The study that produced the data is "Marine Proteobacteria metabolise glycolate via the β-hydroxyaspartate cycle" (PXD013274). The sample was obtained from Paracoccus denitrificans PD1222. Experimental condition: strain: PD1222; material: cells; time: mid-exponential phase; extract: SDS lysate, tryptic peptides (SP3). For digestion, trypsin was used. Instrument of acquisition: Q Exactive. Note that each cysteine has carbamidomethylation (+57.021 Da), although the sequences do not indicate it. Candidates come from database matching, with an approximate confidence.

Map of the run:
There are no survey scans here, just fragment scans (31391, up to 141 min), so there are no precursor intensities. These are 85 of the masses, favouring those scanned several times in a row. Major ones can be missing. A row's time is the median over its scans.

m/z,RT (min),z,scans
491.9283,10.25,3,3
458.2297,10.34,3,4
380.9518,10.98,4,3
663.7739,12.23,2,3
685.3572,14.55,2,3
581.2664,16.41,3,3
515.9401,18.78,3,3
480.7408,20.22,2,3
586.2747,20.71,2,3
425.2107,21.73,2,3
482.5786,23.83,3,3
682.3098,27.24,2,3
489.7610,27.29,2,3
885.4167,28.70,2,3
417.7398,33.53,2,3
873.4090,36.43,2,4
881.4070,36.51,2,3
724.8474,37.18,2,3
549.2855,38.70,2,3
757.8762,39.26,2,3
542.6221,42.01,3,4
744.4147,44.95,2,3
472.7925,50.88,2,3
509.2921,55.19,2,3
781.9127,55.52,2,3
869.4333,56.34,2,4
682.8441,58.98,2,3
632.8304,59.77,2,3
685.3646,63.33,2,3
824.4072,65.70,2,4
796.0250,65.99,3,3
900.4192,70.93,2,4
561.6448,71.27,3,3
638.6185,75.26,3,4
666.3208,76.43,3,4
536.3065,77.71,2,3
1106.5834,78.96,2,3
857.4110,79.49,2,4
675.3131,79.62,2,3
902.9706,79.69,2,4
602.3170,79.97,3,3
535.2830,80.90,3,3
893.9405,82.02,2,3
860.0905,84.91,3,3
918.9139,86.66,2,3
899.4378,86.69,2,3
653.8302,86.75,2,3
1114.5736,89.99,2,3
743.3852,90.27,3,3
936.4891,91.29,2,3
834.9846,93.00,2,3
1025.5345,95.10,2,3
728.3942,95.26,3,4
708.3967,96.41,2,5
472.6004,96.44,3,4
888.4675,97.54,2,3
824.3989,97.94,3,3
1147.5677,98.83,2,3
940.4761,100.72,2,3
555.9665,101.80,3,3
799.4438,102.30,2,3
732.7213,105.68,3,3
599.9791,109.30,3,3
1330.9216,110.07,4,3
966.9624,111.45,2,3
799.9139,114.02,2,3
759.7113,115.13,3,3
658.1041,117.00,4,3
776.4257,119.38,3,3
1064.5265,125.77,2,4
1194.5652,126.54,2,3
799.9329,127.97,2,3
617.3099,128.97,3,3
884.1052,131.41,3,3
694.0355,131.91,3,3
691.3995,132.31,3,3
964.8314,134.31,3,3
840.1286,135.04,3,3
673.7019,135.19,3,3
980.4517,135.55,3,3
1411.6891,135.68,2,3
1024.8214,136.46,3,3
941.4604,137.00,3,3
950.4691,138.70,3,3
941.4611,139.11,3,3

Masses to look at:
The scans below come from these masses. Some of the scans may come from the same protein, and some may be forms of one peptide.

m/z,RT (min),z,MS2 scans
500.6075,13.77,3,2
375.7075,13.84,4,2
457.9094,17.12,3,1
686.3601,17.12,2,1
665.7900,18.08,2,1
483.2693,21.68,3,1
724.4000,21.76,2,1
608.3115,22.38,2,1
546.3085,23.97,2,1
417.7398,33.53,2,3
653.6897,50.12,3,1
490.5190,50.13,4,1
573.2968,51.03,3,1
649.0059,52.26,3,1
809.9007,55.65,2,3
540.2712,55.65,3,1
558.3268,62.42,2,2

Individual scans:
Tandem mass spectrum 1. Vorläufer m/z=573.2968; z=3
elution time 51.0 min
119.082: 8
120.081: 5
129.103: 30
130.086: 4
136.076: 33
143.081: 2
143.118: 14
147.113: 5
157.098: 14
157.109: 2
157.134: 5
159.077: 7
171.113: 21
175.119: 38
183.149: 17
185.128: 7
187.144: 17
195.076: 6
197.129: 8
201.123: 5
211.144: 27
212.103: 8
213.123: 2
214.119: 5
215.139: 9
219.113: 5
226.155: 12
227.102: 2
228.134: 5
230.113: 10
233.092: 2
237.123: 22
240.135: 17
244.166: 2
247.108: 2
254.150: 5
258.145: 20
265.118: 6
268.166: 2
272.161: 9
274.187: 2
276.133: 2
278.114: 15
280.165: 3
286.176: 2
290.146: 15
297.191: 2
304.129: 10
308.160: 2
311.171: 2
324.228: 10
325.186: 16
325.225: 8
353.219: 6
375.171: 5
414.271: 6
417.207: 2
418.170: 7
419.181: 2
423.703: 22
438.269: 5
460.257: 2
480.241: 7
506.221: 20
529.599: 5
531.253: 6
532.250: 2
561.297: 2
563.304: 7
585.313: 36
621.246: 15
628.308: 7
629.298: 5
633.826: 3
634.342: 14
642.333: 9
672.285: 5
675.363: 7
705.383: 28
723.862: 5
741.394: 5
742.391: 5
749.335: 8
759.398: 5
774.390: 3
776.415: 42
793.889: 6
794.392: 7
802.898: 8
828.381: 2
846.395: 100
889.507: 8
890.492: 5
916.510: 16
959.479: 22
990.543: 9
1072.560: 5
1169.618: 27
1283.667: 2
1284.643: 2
Best hit: LGTYNPLLPKDSEDR (very strong)
Protein: Small ribosomal subunit protein bS16 (rpsP, A1B8V3)
Fragment assignments: 136.076 is imm(Y); 143.118 is a2; 157.109 is y1-H2O; 159.077 is GT internal; 171.113 is b2; 175.119 is y1; 183.149 is PL-CO internal; 211.144 is PL internal; 212.103 is NP internal; 226.155 is PK internal; 237.123 is TY-CO internal; 244.166 is a3; 247.108 is TY-H2O internal; 254.150 is b3-H2O; 265.118 is TY internal; 272.161 is b3; 278.114 is YN internal; 290.146 is y2; 324.228 is PLL internal; 325.186 is NPL internal; 375.171 is y6 2+; 423.703 is y7 2+; 438.269 is NPLL internal; 480.241 is y8 2+; 506.221 is y4; 531.253 is b5-H2O; 585.313 is y10 2+; 621.246 is y5; 628.308 is b6-H2O; 629.298 is b6-NH3; 633.826 is y11-NH3 2+; 642.333 is y11 2+; 672.285 is PKDSED internal; 723.862 is y12 2+; 741.394 is b7-H2O; 749.335 is y6; 759.398 is b7; 774.390 is y13 2+; 793.889 is y14-H2O 2+; 794.392 is y14-NH3 2+; 802.898 is y14 2+; 828.381 is y7-H2O; 846.395 is y7; 959.479 is y8; 1072.560 is y9; 1169.618 is y10; 1283.667 is y11
Another precursor seems to contribute: GVTLAAASSLEK [z=2] - 147.113 is y1; 157.098 is b2; 258.145 is b3; 563.304 is y5; 634.342 is y6; 776.415 is y8; 990.543 is y10

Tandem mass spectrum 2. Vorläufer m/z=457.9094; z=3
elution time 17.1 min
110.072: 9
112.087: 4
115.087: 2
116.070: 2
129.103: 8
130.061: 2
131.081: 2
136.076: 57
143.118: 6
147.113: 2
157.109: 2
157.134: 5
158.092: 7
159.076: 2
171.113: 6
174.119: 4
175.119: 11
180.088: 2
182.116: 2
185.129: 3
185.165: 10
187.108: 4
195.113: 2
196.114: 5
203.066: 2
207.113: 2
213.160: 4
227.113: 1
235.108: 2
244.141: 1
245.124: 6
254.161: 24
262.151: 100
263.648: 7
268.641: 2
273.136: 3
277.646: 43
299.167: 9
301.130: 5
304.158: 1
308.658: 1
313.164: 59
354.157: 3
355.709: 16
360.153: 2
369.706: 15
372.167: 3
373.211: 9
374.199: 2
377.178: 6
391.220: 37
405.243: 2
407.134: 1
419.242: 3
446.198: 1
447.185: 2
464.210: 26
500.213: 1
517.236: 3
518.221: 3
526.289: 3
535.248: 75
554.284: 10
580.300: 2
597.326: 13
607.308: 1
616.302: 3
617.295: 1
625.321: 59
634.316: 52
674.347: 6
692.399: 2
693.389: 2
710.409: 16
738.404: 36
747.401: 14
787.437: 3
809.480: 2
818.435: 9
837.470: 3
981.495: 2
Best hit: RPHYAIVASDSR (very strong)
Protein: Small ribosomal subunit protein bS16 (rpsP, A1B8V3)
Fragment assignments: 110.072 is imm(H); 112.087 is imm(R-NH3); 131.081 is AS-CO internal; 136.076 is imm(Y); 143.118 is VA-CO internal; 157.109 is y1-H2O; 157.134 is AI-CO internal; 158.092 is y1-NH3; 159.076 is AS internal; 171.113 is VA internal; 175.119 is y1; 180.088 is y3-H2O 2+; 185.129 is AI internal; 185.165 is IV-CO internal; 187.108 is b3-H2O 2+; 196.114 is b3 2+; 203.066 is SD internal; 207.113 is YA-CO internal; 213.160 is IV internal; 235.108 is YA internal; 244.141 is y2-H2O; 245.124 is y2-NH3; 254.161 is b2; 262.151 is y2; 268.641 is b4-H2O 2+; 273.136 is HY-CO internal; 277.646 is b4 2+; 301.130 is HY internal; 304.158 is b5-H2O 2+; 308.658 is y6-H2O 2+; 313.164 is b5 2+; 360.153 is y3-NH3; 369.706 is b6 2+; 372.167 is HYA internal; 373.211 is b3-H2O; 377.178 is y3; 391.220 is b3; 419.242 is b7 2+; 446.198 is y4-H2O; 447.185 is y4-NH3; 464.210 is y4; 517.236 is y5-H2O; 518.221 is y5-NH3; 526.289 is a4; 535.248 is y5; 554.284 is b4; 597.326 is a5; 607.308 is b5-H2O; 616.302 is y6-H2O; 617.295 is y6-NH3; 625.321 is b5; 634.316 is y6; 710.409 is a6; 738.404 is b6; 747.401 is y7; 809.480 is a7; 818.435 is y8; 837.470 is b7; 981.495 is y9

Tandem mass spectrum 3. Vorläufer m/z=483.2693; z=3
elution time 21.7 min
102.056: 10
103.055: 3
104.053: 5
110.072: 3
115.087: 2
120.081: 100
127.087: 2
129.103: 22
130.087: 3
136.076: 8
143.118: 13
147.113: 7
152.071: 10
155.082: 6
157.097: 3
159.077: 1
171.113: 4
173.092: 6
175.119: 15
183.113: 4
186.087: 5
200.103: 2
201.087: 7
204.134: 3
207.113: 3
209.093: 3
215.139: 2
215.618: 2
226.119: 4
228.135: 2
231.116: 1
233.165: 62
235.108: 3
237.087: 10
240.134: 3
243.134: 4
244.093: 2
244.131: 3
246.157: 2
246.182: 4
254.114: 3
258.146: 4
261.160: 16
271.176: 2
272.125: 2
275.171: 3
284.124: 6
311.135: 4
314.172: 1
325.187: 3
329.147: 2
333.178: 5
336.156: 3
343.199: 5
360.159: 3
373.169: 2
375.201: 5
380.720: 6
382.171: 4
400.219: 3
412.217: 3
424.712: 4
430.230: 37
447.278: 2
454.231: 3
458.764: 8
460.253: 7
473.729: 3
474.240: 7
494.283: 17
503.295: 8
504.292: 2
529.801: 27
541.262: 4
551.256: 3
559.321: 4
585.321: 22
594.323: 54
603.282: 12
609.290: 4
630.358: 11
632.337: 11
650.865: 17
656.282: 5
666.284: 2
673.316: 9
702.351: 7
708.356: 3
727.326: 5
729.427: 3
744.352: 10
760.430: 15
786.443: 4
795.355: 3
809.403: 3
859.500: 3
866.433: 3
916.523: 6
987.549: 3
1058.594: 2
Best hit: FLEAAGVKEKAER (very strong)
Protein: Small ribosomal subunit protein bS16 (rpsP, A1B8V3)
Fragment assignments: 102.056 is imm(E); 120.081 is imm(F); 129.103 is GV-CO internal; 157.097 is GV internal; 173.092 is EA-CO internal; 175.119 is y1; 200.103 is AAG internal; 201.087 is EA internal; 215.139 is LE-CO internal; 228.135 is AGV internal; 233.165 is a2; 240.134 is KE-H2O internal; 243.134 is LE internal; 254.114 is EAA-H2O internal; 258.146 is KE internal; 261.160 is b2; 272.125 is EAA internal; 314.172 is LEA internal; 329.147 is EAAG internal; 375.201 is y3; 380.720 is y6 2+; 400.219 is b8-NH3 2+; 458.764 is y8 2+; 494.283 is y9 2+; 503.295 is y4; 529.801 is y10 2+; 585.321 is y11-H2O 2+; 594.323 is y11 2+; 632.337 is y5; 650.865 is y12 2+; 760.430 is y6; 859.500 is y7; 916.523 is y8; 987.549 is y9; 1058.594 is y10
Another precursor seems to contribute: DKVMEVANEPGEK [z=3] - 147.113 is y1; 244.131 is b2; 333.178 is y3; 343.199 is b3; 430.230 is y4; 474.240 is b4; 603.282 is b5; 673.316 is y6; 702.351 is b6; 744.352 is y7

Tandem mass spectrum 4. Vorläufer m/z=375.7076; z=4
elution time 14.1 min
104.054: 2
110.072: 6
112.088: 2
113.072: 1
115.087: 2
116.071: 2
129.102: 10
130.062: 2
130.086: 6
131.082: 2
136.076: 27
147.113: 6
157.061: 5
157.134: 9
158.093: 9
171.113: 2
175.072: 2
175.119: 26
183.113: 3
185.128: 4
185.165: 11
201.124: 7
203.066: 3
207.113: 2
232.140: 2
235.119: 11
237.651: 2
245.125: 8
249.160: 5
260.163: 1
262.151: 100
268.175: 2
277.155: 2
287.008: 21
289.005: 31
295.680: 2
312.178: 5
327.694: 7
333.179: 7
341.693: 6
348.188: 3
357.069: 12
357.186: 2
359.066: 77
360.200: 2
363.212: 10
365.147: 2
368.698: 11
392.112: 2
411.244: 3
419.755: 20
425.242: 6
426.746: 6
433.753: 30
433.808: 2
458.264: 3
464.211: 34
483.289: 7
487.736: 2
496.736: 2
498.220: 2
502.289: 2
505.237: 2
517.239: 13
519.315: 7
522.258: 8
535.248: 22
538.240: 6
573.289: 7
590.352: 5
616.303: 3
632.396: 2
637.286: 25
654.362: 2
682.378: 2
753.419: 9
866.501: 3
Relative to scan 2, this peptide measures about 128.09 Da heavier. Shared peaks include scan 2's y1, y2, y4 and y5. Moved by the same mass, divided by the ion's charge: scan 2's b3 to 519.315 (b4 here), b3 2+ to 260.163 (b4 2+ here), b4 to 682.378 (b5 here), b4 2+ to 341.693 (b5 2+ here), b5 to 753.419 (b6 here).
Best hit: KRPHYAIVASDSR (very strong)
Protein: Small ribosomal subunit protein bS16 (rpsP, A1B8V3)
Fragment assignments: 110.072 is imm(H); 112.088 is imm(R-NH3); 136.076 is imm(Y); 157.134 is AI-CO internal; 158.093 is y1-NH3; 171.113 is VA internal; 175.072 is SD-CO internal; 175.119 is y1; 185.128 is AI internal; 203.066 is SD internal; 235.119 is PH internal; 245.125 is y2-NH3; 260.163 is b4 2+; 262.151 is y2; 268.175 is b2-NH3; 333.179 is b5-NH3 2+; 341.693 is b5 2+; 368.698 is b6-NH3 2+; 425.242 is b7-NH3 2+; 433.753 is b7 2+; 464.211 is y4; 483.289 is b8 2+; 502.289 is b4-NH3; 517.239 is y5-H2O; 519.315 is b4; 535.248 is y5; 616.303 is y6-H2O; 682.378 is b5; 753.419 is b6; 866.501 is b7

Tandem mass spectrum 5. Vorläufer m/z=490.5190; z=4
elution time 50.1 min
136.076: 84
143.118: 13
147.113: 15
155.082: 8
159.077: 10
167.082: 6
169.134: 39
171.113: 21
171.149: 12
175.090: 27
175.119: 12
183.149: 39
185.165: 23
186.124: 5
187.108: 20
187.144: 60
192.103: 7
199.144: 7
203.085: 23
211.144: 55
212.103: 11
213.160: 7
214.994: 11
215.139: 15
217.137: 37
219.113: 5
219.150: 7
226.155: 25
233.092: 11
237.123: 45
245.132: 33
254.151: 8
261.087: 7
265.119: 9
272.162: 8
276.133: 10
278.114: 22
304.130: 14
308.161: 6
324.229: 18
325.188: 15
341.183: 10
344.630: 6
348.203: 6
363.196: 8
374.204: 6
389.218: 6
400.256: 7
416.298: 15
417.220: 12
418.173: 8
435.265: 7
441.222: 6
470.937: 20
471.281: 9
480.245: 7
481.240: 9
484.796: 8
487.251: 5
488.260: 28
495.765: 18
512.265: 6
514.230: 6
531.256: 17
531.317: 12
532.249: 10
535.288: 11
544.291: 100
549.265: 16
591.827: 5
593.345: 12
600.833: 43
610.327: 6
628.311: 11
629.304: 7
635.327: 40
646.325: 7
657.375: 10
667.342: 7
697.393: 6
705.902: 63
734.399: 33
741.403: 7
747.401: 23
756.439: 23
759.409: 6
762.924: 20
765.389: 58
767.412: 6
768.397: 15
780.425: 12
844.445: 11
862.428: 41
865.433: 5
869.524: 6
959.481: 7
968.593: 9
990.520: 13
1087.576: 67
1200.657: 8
Against scan 1, the neutral mass is about 241.18 Da heavier. Shared peaks include that scan's b2, b3 and b7. Shifted by that mass, divided by the ion's charge: that scan's y1 to 416.298 (y3 here), y4 to 747.401 (y6 here), y5 to 862.428 (y7 here), y6 to 990.520 (y8 here), y6 2+ to 495.765 (y8 2+ here).
Best hit: LGTYNPLLPKDSEDRIK (very strong)
Protein: Small ribosomal subunit protein bS16 (rpsP, A1B8V3)
Fragment assignments: 136.076 is imm(Y); 143.118 is a2; 147.113 is y1; 159.077 is GT internal; 171.113 is b2; 183.149 is PL-CO internal; 211.144 is PL internal; 212.103 is NP internal; 226.155 is PK internal; 237.123 is TY-CO internal; 254.151 is b3-H2O; 265.119 is TY internal; 272.162 is b3; 278.114 is YN internal; 324.229 is PLL internal; 325.188 is NPL internal; 341.183 is PKD internal; 363.196 is y9 3+; 374.204 is y6 2+; 416.298 is y3; 470.937 is y12 3+; 487.251 is y8-NH3 2+; 495.765 is y8 2+; 531.256 is b5-H2O; 535.288 is y9-H2O 2+; 544.291 is y9 2+; 549.265 is b5; 591.827 is y10-H2O 2+; 600.833 is y10 2+; 628.311 is b6-H2O; 646.325 is b6; 657.375 is y11 2+; 697.393 is y12-NH3 2+; 705.902 is y12 2+; 747.401 is y6; 759.409 is b7; 762.924 is y13 2+; 862.428 is y7; 990.520 is y8; 1087.576 is y9; 1200.657 is y10

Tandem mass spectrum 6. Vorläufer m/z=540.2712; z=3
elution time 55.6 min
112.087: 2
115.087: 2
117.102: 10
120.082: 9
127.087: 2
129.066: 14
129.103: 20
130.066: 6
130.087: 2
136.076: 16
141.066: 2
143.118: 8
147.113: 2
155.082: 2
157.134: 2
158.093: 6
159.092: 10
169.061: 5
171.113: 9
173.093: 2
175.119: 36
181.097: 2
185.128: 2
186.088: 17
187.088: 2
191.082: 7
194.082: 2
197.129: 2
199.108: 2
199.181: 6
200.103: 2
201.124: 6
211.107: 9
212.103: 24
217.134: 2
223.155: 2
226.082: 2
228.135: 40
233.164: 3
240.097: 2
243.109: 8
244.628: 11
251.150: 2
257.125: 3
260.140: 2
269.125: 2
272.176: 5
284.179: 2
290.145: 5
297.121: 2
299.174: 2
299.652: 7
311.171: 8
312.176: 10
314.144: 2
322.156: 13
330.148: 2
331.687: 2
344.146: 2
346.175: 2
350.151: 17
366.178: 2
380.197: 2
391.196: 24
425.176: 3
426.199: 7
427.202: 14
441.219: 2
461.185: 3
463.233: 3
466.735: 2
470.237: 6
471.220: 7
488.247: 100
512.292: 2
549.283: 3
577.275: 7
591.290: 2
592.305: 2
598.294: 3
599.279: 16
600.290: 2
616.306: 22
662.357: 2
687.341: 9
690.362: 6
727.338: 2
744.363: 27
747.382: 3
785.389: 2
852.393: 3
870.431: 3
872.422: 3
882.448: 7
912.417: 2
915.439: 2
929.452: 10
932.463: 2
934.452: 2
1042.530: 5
Best hit: VQYWLGQGAQPTDR (very strong)
Protein: Small ribosomal subunit protein bS16 (rpsP, A1B8V3)
Fragment assignments: 112.087 is imm(R-NH3); 129.066 is GA internal; 136.076 is imm(Y); 143.118 is LG-CO internal; 158.093 is y1-NH3; 159.092 is imm(W); 171.113 is LG internal; 175.119 is y1; 181.097 is PT-H2O internal; 186.088 is GQ internal; 199.108 is PT internal; 200.103 is AQ internal; 211.107 is b2-NH3; 228.135 is b2; 243.109 is GQG internal; 244.628 is y4 2+; 257.125 is QGA internal; 290.145 is y2; 299.174 is LGQ internal; 299.652 is y5-H2O 2+; 314.144 is GQGA internal; 322.156 is YW-CO internal; 350.151 is YW internal; 391.196 is b3; 463.233 is YWL internal; 470.237 is y4-H2O; 471.220 is y4-NH3; 488.247 is y4; 549.283 is a4; 577.275 is b4; 591.290 is QYWL internal; 598.294 is y5-H2O; 599.279 is y5-NH3; 616.306 is y5; 687.341 is y6; 690.362 is b5; 727.338 is y7-NH3; 744.363 is y7; 747.382 is b6; 872.422 is y8; 912.417 is y9-NH3; 915.439 is b8-NH3; 929.452 is y9; 932.463 is b8; 1042.530 is y10

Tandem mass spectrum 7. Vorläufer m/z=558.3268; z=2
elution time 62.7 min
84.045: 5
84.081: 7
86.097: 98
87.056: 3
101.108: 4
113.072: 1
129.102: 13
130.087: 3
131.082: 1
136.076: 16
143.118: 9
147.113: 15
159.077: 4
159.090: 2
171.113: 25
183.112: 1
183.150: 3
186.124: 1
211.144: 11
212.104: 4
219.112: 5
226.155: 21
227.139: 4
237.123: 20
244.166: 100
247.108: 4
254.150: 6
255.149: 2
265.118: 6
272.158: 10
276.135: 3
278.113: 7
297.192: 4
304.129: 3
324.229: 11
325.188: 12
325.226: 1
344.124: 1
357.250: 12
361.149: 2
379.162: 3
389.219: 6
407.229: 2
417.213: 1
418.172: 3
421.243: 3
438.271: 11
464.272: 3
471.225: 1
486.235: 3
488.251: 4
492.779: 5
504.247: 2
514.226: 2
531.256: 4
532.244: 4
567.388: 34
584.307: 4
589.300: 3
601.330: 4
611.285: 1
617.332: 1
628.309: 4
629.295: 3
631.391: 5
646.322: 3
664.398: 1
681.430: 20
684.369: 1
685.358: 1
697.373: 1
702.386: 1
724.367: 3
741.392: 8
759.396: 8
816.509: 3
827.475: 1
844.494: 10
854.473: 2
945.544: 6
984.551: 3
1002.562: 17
Compared with scan 1, the neutral mass is about 602.23 Da lighter. Recurring here: scan 1's b2 and b3. Shifted by that mass: scan 1's y7 to 244.166 (y2 here), y8 to 357.250 (y3 here), y10 to 567.388 (y5 here), y11 to 681.430 (y6 here).
Best hit: LGTYNPLLPK (very strong)
Protein: Small ribosomal subunit protein bS16 (rpsP, A1B8V3)
Fragment assignments: 84.081 is imm(K-NH3); 86.097 is imm(L/I); 87.056 is imm(N); 101.108 is imm(K); 129.102 is y1-H2O; 130.087 is y1-NH3; 131.082 is GT-CO internal; 136.076 is imm(Y); 143.118 is a2; 147.113 is y1; 159.077 is GT internal; 171.113 is b2; 183.150 is PL-CO internal; 211.144 is PL internal; 212.104 is NP internal; 226.155 is y2-H2O; 227.139 is y2-NH3; 237.123 is TY-CO internal; 244.166 is y2; 247.108 is TY-H2O internal; 254.150 is b3-H2O; 265.118 is TY internal; 272.158 is b3; 278.113 is YN internal; 324.229 is PLL internal; 325.188 is NPL internal; 357.250 is y3; 361.149 is TYN-H2O internal; 379.162 is TYN internal; 417.213 is b4-H2O; 438.271 is NPLL internal; 464.272 is y8-H2O 2+; 488.251 is YNPL internal; 492.779 is y9-H2O 2+; 531.256 is b5-H2O; 532.244 is b5-NH3; 567.388 is y5; 628.309 is b6-H2O; 629.295 is b6-NH3; 646.322 is b6; 664.398 is y6-NH3; 681.430 is y6; 741.392 is b7-H2O; 844.494 is y7; 854.473 is b8-H2O; 945.544 is y8; 984.551 is y9-H2O; 1002.562 is y9

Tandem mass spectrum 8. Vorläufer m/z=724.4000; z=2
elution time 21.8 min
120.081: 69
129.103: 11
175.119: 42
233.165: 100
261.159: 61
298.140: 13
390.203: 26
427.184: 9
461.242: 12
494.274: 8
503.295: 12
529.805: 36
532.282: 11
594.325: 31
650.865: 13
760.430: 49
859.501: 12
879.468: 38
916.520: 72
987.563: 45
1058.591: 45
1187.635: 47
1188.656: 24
Same neutral mass as scan 3, at another charge and at about the same time. The peaks in common include scan 3's y7, y8, y9, y9 2+, y10, y10 2+, y11 2+ and y12 2+.
Best hit: FLEAAGVKEKAER (very strong)
Protein: Small ribosomal subunit protein bS16 (rpsP, A1B8V3)
Fragment assignments: 120.081 is imm(F); 175.119 is y1; 233.165 is a2; 261.159 is b2; 390.203 is b3; 461.242 is b4; 494.274 is y9 2+; 503.295 is y4; 529.805 is y10 2+; 532.282 is b5; 594.325 is y11 2+; 650.865 is y12 2+; 760.430 is y6; 859.501 is y7; 916.520 is y8; 987.563 is y9; 1058.591 is y10; 1187.635 is y11

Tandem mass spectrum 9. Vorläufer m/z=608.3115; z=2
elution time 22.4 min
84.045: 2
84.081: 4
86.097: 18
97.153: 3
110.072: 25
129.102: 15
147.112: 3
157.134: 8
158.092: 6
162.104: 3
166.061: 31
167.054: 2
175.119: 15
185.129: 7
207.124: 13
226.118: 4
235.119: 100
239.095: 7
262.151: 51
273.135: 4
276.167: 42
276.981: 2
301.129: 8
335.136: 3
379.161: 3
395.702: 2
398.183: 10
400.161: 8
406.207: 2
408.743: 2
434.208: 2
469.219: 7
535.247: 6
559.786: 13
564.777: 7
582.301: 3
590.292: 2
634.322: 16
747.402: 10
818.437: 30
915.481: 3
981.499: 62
Relative to scan 2, the neutral mass is about 156.10 Da lighter. Recurring here: scan 2's y1, y2, y5, y6, y7, y8 and y9. Shifted by that mass: that scan's b3 to 235.119 (b2 here), b4 to 398.183 (b3 here), b5 to 469.219 (b4 here), b6 to 582.301 (b5 here).
Best hit: PHYAIVASDSR (very strong)
Protein: Small ribosomal subunit protein bS16 (rpsP, A1B8V3)
Fragment assignments: 86.097 is imm(L/I); 110.072 is imm(H); 157.134 is AI-CO internal; 158.092 is y1-NH3; 175.119 is y1; 185.129 is AI internal; 207.124 is a2; 235.119 is b2; 262.151 is y2; 273.135 is HY-CO internal; 301.129 is HY internal; 398.183 is b3; 469.219 is b4; 535.247 is y5; 559.786 is y10 2+; 582.301 is b5; 634.322 is y6; 747.402 is y7; 818.437 is y8; 981.499 is y9

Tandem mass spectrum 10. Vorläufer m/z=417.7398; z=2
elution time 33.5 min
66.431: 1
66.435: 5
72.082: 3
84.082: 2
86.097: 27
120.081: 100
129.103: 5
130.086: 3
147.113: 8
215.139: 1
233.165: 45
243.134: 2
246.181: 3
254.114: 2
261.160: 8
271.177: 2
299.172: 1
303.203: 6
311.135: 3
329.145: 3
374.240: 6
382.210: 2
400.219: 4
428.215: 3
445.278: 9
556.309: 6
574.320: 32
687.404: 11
Against scan 8, the neutral mass is about 613.32 Da lighter. The peaks in common include scan 8's b2. Shifted by that mass: scan 8's y6 to 147.113 (y1 here), y7 to 246.181 (y2 here), y8 to 303.203 (y3 here), y9 to 374.240 (y4 here), y10 to 445.278 (y5 here).
Best hit: FLEAAGVK (very strong)
Protein: Small ribosomal subunit protein bS16 (rpsP, A1B8V3)
Fragment assignments: 72.082 is imm(V); 84.082 is imm(K-NH3); 86.097 is imm(L/I); 120.081 is imm(F); 129.103 is y1-H2O; 130.086 is y1-NH3; 147.113 is y1; 215.139 is LE-CO internal; 233.165 is a2; 243.134 is LE internal; 246.181 is y2; 261.160 is b2; 299.172 is AAGV internal; 303.203 is y3; 329.145 is EAAG internal; 374.240 is y4; 445.278 is y5; 556.309 is y6-H2O; 574.320 is y6; 687.404 is y7

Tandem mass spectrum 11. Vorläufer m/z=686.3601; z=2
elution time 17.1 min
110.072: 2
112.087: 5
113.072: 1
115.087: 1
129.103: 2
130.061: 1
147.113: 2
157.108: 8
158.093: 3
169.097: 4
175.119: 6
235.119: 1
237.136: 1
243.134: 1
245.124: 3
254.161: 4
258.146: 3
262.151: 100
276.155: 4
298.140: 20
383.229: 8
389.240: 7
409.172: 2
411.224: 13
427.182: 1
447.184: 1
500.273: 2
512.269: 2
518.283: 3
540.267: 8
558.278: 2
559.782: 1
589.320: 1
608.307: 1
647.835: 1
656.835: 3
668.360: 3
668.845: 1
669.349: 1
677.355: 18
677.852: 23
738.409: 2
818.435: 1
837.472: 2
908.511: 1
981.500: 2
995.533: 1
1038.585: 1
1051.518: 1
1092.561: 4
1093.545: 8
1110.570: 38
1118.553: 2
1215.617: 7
Same neutral mass as scan 2, at another charge and at about the same time. The peaks in common include scan 2's b2, b6, b7, y1, y2, y8 and y9.
Best hit: RPHYAIVASDSR (very strong)
Protein: Small ribosomal subunit protein bS16 (rpsP, A1B8V3)
Fragment assignments: 110.072 is imm(H); 112.087 is imm(R-NH3); 157.108 is y1-H2O; 158.093 is y1-NH3; 175.119 is y1; 235.119 is PH internal; 237.136 is b2-NH3; 245.124 is y2-NH3; 254.161 is b2; 258.146 is VAS internal; 262.151 is y2; 447.184 is y4-NH3; 559.782 is y10 2+; 608.307 is y11 2+; 677.355 is prec-H2O 2+; 677.852 is prec-NH3 2+; 738.409 is b6; 818.435 is y8; 837.472 is b7; 908.511 is b8; 981.500 is y9; 995.533 is b9; 1092.561 is b10-H2O; 1093.545 is b10-NH3; 1110.570 is b10; 1118.553 is y10; 1215.617 is y11

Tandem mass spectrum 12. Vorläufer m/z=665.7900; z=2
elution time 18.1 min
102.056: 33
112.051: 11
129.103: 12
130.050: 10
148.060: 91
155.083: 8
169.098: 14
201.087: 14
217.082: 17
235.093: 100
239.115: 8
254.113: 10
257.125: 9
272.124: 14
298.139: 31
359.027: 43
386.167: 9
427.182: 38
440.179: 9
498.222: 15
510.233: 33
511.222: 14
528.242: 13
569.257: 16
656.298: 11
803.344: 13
Best hit: EAAANAPAEEAASE (strong)
Protein: Small ribosomal subunit protein bS16 (rpsP, A1B8V3)
Fragment assignments: 102.056 is a1; 130.050 is y1-H2O; 148.060 is y1; 169.098 is AP internal; 201.087 is b2; 217.082 is y2-H2O; 235.093 is y2; 254.113 is b3-H2O; 257.125 is AAN internal; 272.124 is b3; 298.139 is PAE internal; 427.182 is PAEE internal; 440.179 is b5-NH3; 498.222 is PAEEA internal; 510.233 is b6-H2O; 528.242 is b6; 569.257 is PAEEAA internal; 803.344 is y8

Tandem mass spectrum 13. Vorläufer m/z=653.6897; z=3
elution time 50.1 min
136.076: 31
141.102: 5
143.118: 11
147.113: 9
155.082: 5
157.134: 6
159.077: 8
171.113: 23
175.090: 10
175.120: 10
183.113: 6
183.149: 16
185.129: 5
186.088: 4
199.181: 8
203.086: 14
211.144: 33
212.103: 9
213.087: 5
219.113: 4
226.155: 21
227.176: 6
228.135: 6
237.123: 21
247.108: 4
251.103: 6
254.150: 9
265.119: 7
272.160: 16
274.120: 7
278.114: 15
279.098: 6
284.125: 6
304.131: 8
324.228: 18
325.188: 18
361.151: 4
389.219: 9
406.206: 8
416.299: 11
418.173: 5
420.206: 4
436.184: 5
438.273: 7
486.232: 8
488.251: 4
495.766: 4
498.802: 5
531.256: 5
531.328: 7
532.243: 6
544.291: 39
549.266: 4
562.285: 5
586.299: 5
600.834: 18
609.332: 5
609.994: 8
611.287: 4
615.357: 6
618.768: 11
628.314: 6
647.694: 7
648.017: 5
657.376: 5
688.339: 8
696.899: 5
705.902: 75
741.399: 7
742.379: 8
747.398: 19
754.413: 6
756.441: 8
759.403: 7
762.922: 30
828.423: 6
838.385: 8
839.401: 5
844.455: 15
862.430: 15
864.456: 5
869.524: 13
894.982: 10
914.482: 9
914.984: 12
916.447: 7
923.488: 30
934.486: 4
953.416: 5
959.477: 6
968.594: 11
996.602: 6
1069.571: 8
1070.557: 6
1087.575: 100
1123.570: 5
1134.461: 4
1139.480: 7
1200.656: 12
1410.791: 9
Same neutral mass as scan 5, in a different charge state and at about the same time. The peaks in common include scan 5's y8 2+, y9, y9 2+, y10, y10 2+, y11 2+, y12 2+ and y13 2+.
Best hit: LGTYNPLLPKDSEDRIK (very strong)
Protein: Small ribosomal subunit protein bS16 (rpsP, A1B8V3)
Fragment assignments: 136.076 is imm(Y); 143.118 is a2; 147.113 is y1; 159.077 is GT internal; 171.113 is b2; 183.149 is PL-CO internal; 199.181 is LL-CO internal; 211.144 is PL internal; 212.103 is NP internal; 226.155 is PK internal; 227.176 is LL internal; 237.123 is TY-CO internal; 247.108 is TY-H2O internal; 254.150 is b3-H2O; 265.119 is TY internal; 272.160 is b3; 278.114 is YN internal; 324.228 is PLL internal; 325.188 is NPL internal; 416.299 is y3; 436.184 is GTYN internal; 438.273 is NPLL internal; 488.251 is YNPL internal; 495.766 is y8 2+; 531.256 is b5-H2O; 531.328 is y4; 532.243 is b5-NH3; 544.291 is y9 2+; 549.266 is b5; 600.834 is y10 2+; 628.314 is b6-H2O; 647.694 is prec-H2O 3+; 648.017 is prec-NH3 3+; 657.376 is y11 2+; 696.899 is y12-H2O 2+; 705.902 is y12 2+; 741.399 is b7-H2O; 742.379 is b7-NH3; 747.398 is y6; 754.413 is y13-NH3 2+; 759.403 is b7; 762.922 is y13 2+; 844.455 is y14 2+; 862.430 is y7; 894.982 is y15 2+; 914.482 is y16-H2O 2+; 914.984 is y16-NH3 2+; 923.488 is y16 2+; 1069.571 is y9-H2O; 1070.557 is y9-NH3; 1087.575 is y9; 1200.656 is y10; 1410.791 is y12
Another precursor seems to contribute: APDADGGFSWER [z=2] - 175.120 is y1; 284.125 is b3; 838.385 is y7; 953.416 is y8; 1139.480 is y10

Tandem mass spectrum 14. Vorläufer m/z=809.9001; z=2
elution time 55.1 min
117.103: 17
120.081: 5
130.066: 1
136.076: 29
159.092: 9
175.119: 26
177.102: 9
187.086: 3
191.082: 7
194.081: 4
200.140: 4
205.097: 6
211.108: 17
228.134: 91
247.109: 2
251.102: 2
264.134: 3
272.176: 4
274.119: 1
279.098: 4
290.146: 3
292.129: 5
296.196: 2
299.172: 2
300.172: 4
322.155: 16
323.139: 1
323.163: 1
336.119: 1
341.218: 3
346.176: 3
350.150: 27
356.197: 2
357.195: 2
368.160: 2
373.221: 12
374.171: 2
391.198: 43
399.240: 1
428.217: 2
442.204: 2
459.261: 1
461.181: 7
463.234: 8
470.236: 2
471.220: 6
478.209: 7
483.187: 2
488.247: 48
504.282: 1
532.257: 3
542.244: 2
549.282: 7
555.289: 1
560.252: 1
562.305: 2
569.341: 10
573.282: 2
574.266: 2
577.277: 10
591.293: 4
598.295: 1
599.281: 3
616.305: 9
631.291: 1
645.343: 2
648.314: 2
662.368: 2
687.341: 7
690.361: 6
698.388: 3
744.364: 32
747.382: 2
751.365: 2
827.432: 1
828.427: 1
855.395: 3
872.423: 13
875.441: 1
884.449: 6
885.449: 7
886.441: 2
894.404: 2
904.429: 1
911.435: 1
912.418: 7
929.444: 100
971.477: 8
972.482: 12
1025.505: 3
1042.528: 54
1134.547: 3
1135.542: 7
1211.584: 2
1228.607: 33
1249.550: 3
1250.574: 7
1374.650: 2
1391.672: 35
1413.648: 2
The same neutral mass as scan 6, in a different charge state. Shared peaks include that scan's y2, y4, y5, y6, y7, y8, y9 and y10.
Best hit: VQYWLGQGAQPTDR (very strong)
Protein: Small ribosomal subunit protein bS16 (rpsP, A1B8V3)
Fragment assignments: 136.076 is imm(Y); 159.092 is imm(W); 175.119 is y1; 200.140 is a2; 211.108 is b2-NH3; 228.134 is b2; 264.134 is QY-CO internal; 272.176 is WL-CO internal; 290.146 is y2; 292.129 is QY internal; 299.172 is LGQ internal; 300.172 is WL internal; 322.155 is YW-CO internal; 350.150 is YW internal; 357.195 is WLG internal; 374.171 is b3-NH3; 391.198 is b3; 463.234 is YWL internal; 470.236 is y4-H2O; 471.220 is y4-NH3; 478.209 is QYW internal; 488.247 is y4; 549.282 is a4; 560.252 is b4-NH3; 577.277 is b4; 591.293 is QYWL internal; 598.295 is y5-H2O; 599.281 is y5-NH3; 616.305 is y5; 662.368 is a5; 687.341 is y6; 690.361 is b5; 744.364 is y7; 747.382 is b6; 751.365 is y13-H2O 2+; 855.395 is y8-NH3; 872.423 is y8; 875.441 is b7; 911.435 is y9-H2O; 912.418 is y9-NH3; 929.444 is y9; 1025.505 is y10-NH3; 1042.528 is y10; 1211.584 is b11-NH3; 1228.607 is b11; 1374.650 is y12-NH3; 1391.672 is y12
Another precursor seems to contribute: GFYDYSGEEPVPTR [z=2] - 205.097 is b2; 368.160 is b3; 373.221 is y3; 483.187 is b4; 569.341 is y5; 698.388 is y6; 827.432 is y7; 884.449 is y8; 971.477 is y9; 1134.547 is y10

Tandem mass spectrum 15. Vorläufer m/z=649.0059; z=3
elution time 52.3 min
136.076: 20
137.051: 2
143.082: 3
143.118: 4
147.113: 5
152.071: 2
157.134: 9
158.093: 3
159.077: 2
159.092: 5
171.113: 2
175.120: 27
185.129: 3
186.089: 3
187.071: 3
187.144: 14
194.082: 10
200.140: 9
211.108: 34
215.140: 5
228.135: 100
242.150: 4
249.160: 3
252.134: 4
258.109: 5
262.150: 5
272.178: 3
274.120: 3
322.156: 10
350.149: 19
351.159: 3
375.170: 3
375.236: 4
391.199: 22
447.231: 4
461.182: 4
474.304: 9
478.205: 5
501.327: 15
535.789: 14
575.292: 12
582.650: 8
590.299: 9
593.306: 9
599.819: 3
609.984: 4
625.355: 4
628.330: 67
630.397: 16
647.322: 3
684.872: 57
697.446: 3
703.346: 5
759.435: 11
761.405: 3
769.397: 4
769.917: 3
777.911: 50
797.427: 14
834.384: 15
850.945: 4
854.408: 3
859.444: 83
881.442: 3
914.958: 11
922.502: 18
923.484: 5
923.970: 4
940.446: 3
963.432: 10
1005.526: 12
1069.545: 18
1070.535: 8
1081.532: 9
Relative to scan 6, the neutral mass is about 326.20 Da heavier. Recurring here: that scan's b2, b3 and y1.
Best hit: VQYWLGQGAQPTDRVAR (very strong)
Protein: Small ribosomal subunit protein bS16 (rpsP, A1B8V3)
Fragment assignments: 136.076 is imm(Y); 143.118 is LG-CO internal; 158.093 is y1-NH3; 159.092 is imm(W); 171.113 is LG internal; 175.120 is y1; 186.089 is GQ internal; 200.140 is a2; 211.108 is b2-NH3; 228.135 is b2; 322.156 is YW-CO internal; 350.149 is YW internal; 391.199 is b3; 501.327 is y4; 535.789 is y10 2+; 599.819 is y11 2+; 628.330 is y12 2+; 684.872 is y13 2+; 769.397 is y14-NH3 2+; 777.911 is y14 2+; 797.427 is y7-NH3; 859.444 is y15 2+; 914.958 is y16-NH3 2+
Another precursor seems to contribute: VQM[Oxidation]YEGVVISR [z=2] - 262.150 is y2; 375.170 is b3; 375.236 is y3; 474.304 is y4; 630.397 is y6; 759.435 is y7; 922.502 is y8

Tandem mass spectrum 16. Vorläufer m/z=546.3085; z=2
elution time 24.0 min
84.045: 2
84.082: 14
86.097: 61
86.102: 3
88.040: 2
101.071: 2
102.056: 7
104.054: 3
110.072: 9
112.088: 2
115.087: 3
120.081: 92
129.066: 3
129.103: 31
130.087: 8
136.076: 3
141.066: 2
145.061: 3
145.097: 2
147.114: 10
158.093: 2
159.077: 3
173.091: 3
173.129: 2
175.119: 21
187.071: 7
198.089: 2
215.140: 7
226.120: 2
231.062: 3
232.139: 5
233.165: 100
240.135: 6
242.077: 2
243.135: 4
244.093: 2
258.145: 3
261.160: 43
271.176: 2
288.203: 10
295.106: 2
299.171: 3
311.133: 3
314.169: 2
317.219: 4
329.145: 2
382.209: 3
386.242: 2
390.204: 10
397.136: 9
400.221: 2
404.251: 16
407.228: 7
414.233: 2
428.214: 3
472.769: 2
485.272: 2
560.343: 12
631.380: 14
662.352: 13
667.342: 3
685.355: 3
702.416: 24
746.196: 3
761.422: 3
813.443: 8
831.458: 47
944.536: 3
Compared with scan 10, the neutral mass is about 257.14 Da heavier. The peaks in common include that scan's b2 and y1. Moved by the same mass: scan 10's y3 to 560.343 (y5 here), y4 to 631.380 (y6 here), y5 to 702.416 (y7 here), y6 to 831.458 (y8 here), y7 to 944.536 (y9 here).
Best hit: FLEAAGVKEK (very strong)
Protein: Small ribosomal subunit protein bS16 (rpsP, A1B8V3)
Fragment assignments: 84.045 is imm(E-H2O); 84.082 is imm(K-NH3); 86.097 is imm(L/I); 101.071 is AG-CO internal; 102.056 is imm(E); 120.081 is imm(F); 129.066 is AG internal; 129.103 is y1-H2O; 130.087 is y1-NH3; 147.114 is y1; 215.140 is LE-CO internal; 233.165 is a2; 243.135 is LE internal; 258.145 is y2-H2O; 261.160 is b2; 299.171 is AAGV internal; 314.169 is LEA internal; 329.145 is EAAG internal; 386.242 is y3-H2O; 390.204 is b3; 400.221 is b8-NH3 2+; 404.251 is y3; 407.228 is y8-H2O 2+; 414.233 is GVKE internal; 560.343 is y5; 631.380 is y6; 702.416 is y7; 813.443 is y8-H2O; 831.458 is y8; 944.536 is y9

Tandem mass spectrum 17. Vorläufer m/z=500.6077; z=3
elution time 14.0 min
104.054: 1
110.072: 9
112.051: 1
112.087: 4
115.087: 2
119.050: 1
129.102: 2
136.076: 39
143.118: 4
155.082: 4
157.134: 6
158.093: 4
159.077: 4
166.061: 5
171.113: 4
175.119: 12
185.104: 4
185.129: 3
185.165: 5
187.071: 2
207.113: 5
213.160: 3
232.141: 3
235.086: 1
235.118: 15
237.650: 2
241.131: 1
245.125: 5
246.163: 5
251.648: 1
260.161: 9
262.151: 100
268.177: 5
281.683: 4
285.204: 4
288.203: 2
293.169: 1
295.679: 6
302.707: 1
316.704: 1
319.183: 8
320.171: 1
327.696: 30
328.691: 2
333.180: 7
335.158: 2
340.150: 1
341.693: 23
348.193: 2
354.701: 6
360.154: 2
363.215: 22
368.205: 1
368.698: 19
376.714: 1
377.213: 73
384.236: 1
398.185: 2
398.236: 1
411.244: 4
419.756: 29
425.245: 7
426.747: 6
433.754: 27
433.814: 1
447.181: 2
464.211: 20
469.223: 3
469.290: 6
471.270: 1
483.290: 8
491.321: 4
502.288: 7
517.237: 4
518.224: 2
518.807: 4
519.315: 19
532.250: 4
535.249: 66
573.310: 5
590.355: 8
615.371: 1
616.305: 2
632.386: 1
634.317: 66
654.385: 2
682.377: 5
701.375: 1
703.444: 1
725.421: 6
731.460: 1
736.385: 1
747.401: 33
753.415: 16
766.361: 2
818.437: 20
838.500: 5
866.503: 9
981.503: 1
The same neutral mass as scan 4, at another charge and at about the same time. Shared peaks include that scan's b6, b7, b7 2+, b8 2+, y1, y2, y4 and y5.
Best hit: KRPHYAIVASDSR (very strong)
Protein: Small ribosomal subunit protein bS16 (rpsP, A1B8V3)
Fragment assignments: 110.072 is imm(H); 112.087 is imm(R-NH3); 136.076 is imm(Y); 143.118 is VA-CO internal; 157.134 is AI-CO internal; 158.093 is y1-NH3; 159.077 is AS internal; 171.113 is VA internal; 175.119 is y1; 185.129 is AI internal; 185.165 is IV-CO internal; 213.160 is IV internal; 235.118 is PH internal; 245.125 is y2-NH3; 251.648 is b4-NH3 2+; 260.161 is b4 2+; 262.151 is y2; 268.177 is b2-NH3; 285.204 is b2; 333.180 is b5-NH3 2+; 341.693 is b5 2+; 348.193 is YAI internal; 360.154 is y3-NH3; 368.205 is b6-H2O 2+; 368.698 is b6-NH3 2+; 377.213 is b6 2+; 398.185 is PHY internal; 425.245 is b7-NH3 2+; 433.754 is b7 2+; 447.181 is y4-NH3; 464.211 is y4; 469.223 is PHYA internal; 483.290 is b8 2+; 491.321 is a4; 502.288 is b4-NH3; 517.237 is y5-H2O; 518.224 is y5-NH3; 518.807 is b9 2+; 519.315 is b4; 535.249 is y5; 616.305 is y6-H2O; 634.317 is y6; 654.385 is a5; 682.377 is b5; 725.421 is a6; 736.385 is b6-NH3; 747.401 is y7; 753.415 is b6; 818.437 is y8; 838.500 is a7; 866.503 is b7; 981.503 is y9

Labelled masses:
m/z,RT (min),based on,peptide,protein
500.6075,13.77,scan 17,KRPHYAIVASDSR,rpsP
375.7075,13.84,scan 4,KRPHYAIVASDSR,rpsP
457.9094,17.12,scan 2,RPHYAIVASDSR,rpsP
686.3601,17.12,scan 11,RPHYAIVASDSR,rpsP
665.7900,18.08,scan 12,EAAANAPAEEAASE,rpsP
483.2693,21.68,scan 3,FLEAAGVKEKAER,rpsP
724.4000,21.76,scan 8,FLEAAGVKEKAER,rpsP
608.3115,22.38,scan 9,PHYAIVASDSR,rpsP
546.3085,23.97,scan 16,FLEAAGVKEK,rpsP
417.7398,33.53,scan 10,FLEAAGVK,rpsP
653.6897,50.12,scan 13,LGTYNPLLPKDSEDRIK,rpsP
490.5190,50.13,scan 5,LGTYNPLLPKDSEDRIK,rpsP
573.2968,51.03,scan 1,LGTYNPLLPKDSEDR,rpsP
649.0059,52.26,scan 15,VQYWLGQGAQPTDRVAR,rpsP
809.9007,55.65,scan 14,VQYWLGQGAQPTDR,rpsP
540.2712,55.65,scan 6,VQYWLGQGAQPTDR,rpsP
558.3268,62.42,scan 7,LGTYNPLLPK,rpsP

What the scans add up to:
- Scans 1, 2, 3, 4, 5, 6, 7, 8, 9, 10, 11, 12, 13, 14, 15, 16 and 17: 12 peptides of Small ribosomal subunit protein bS16 (rpsP, A1B8V3). These scans cover residues 14-26, 37-53, 59-88 and 111-124 of its 124 residues.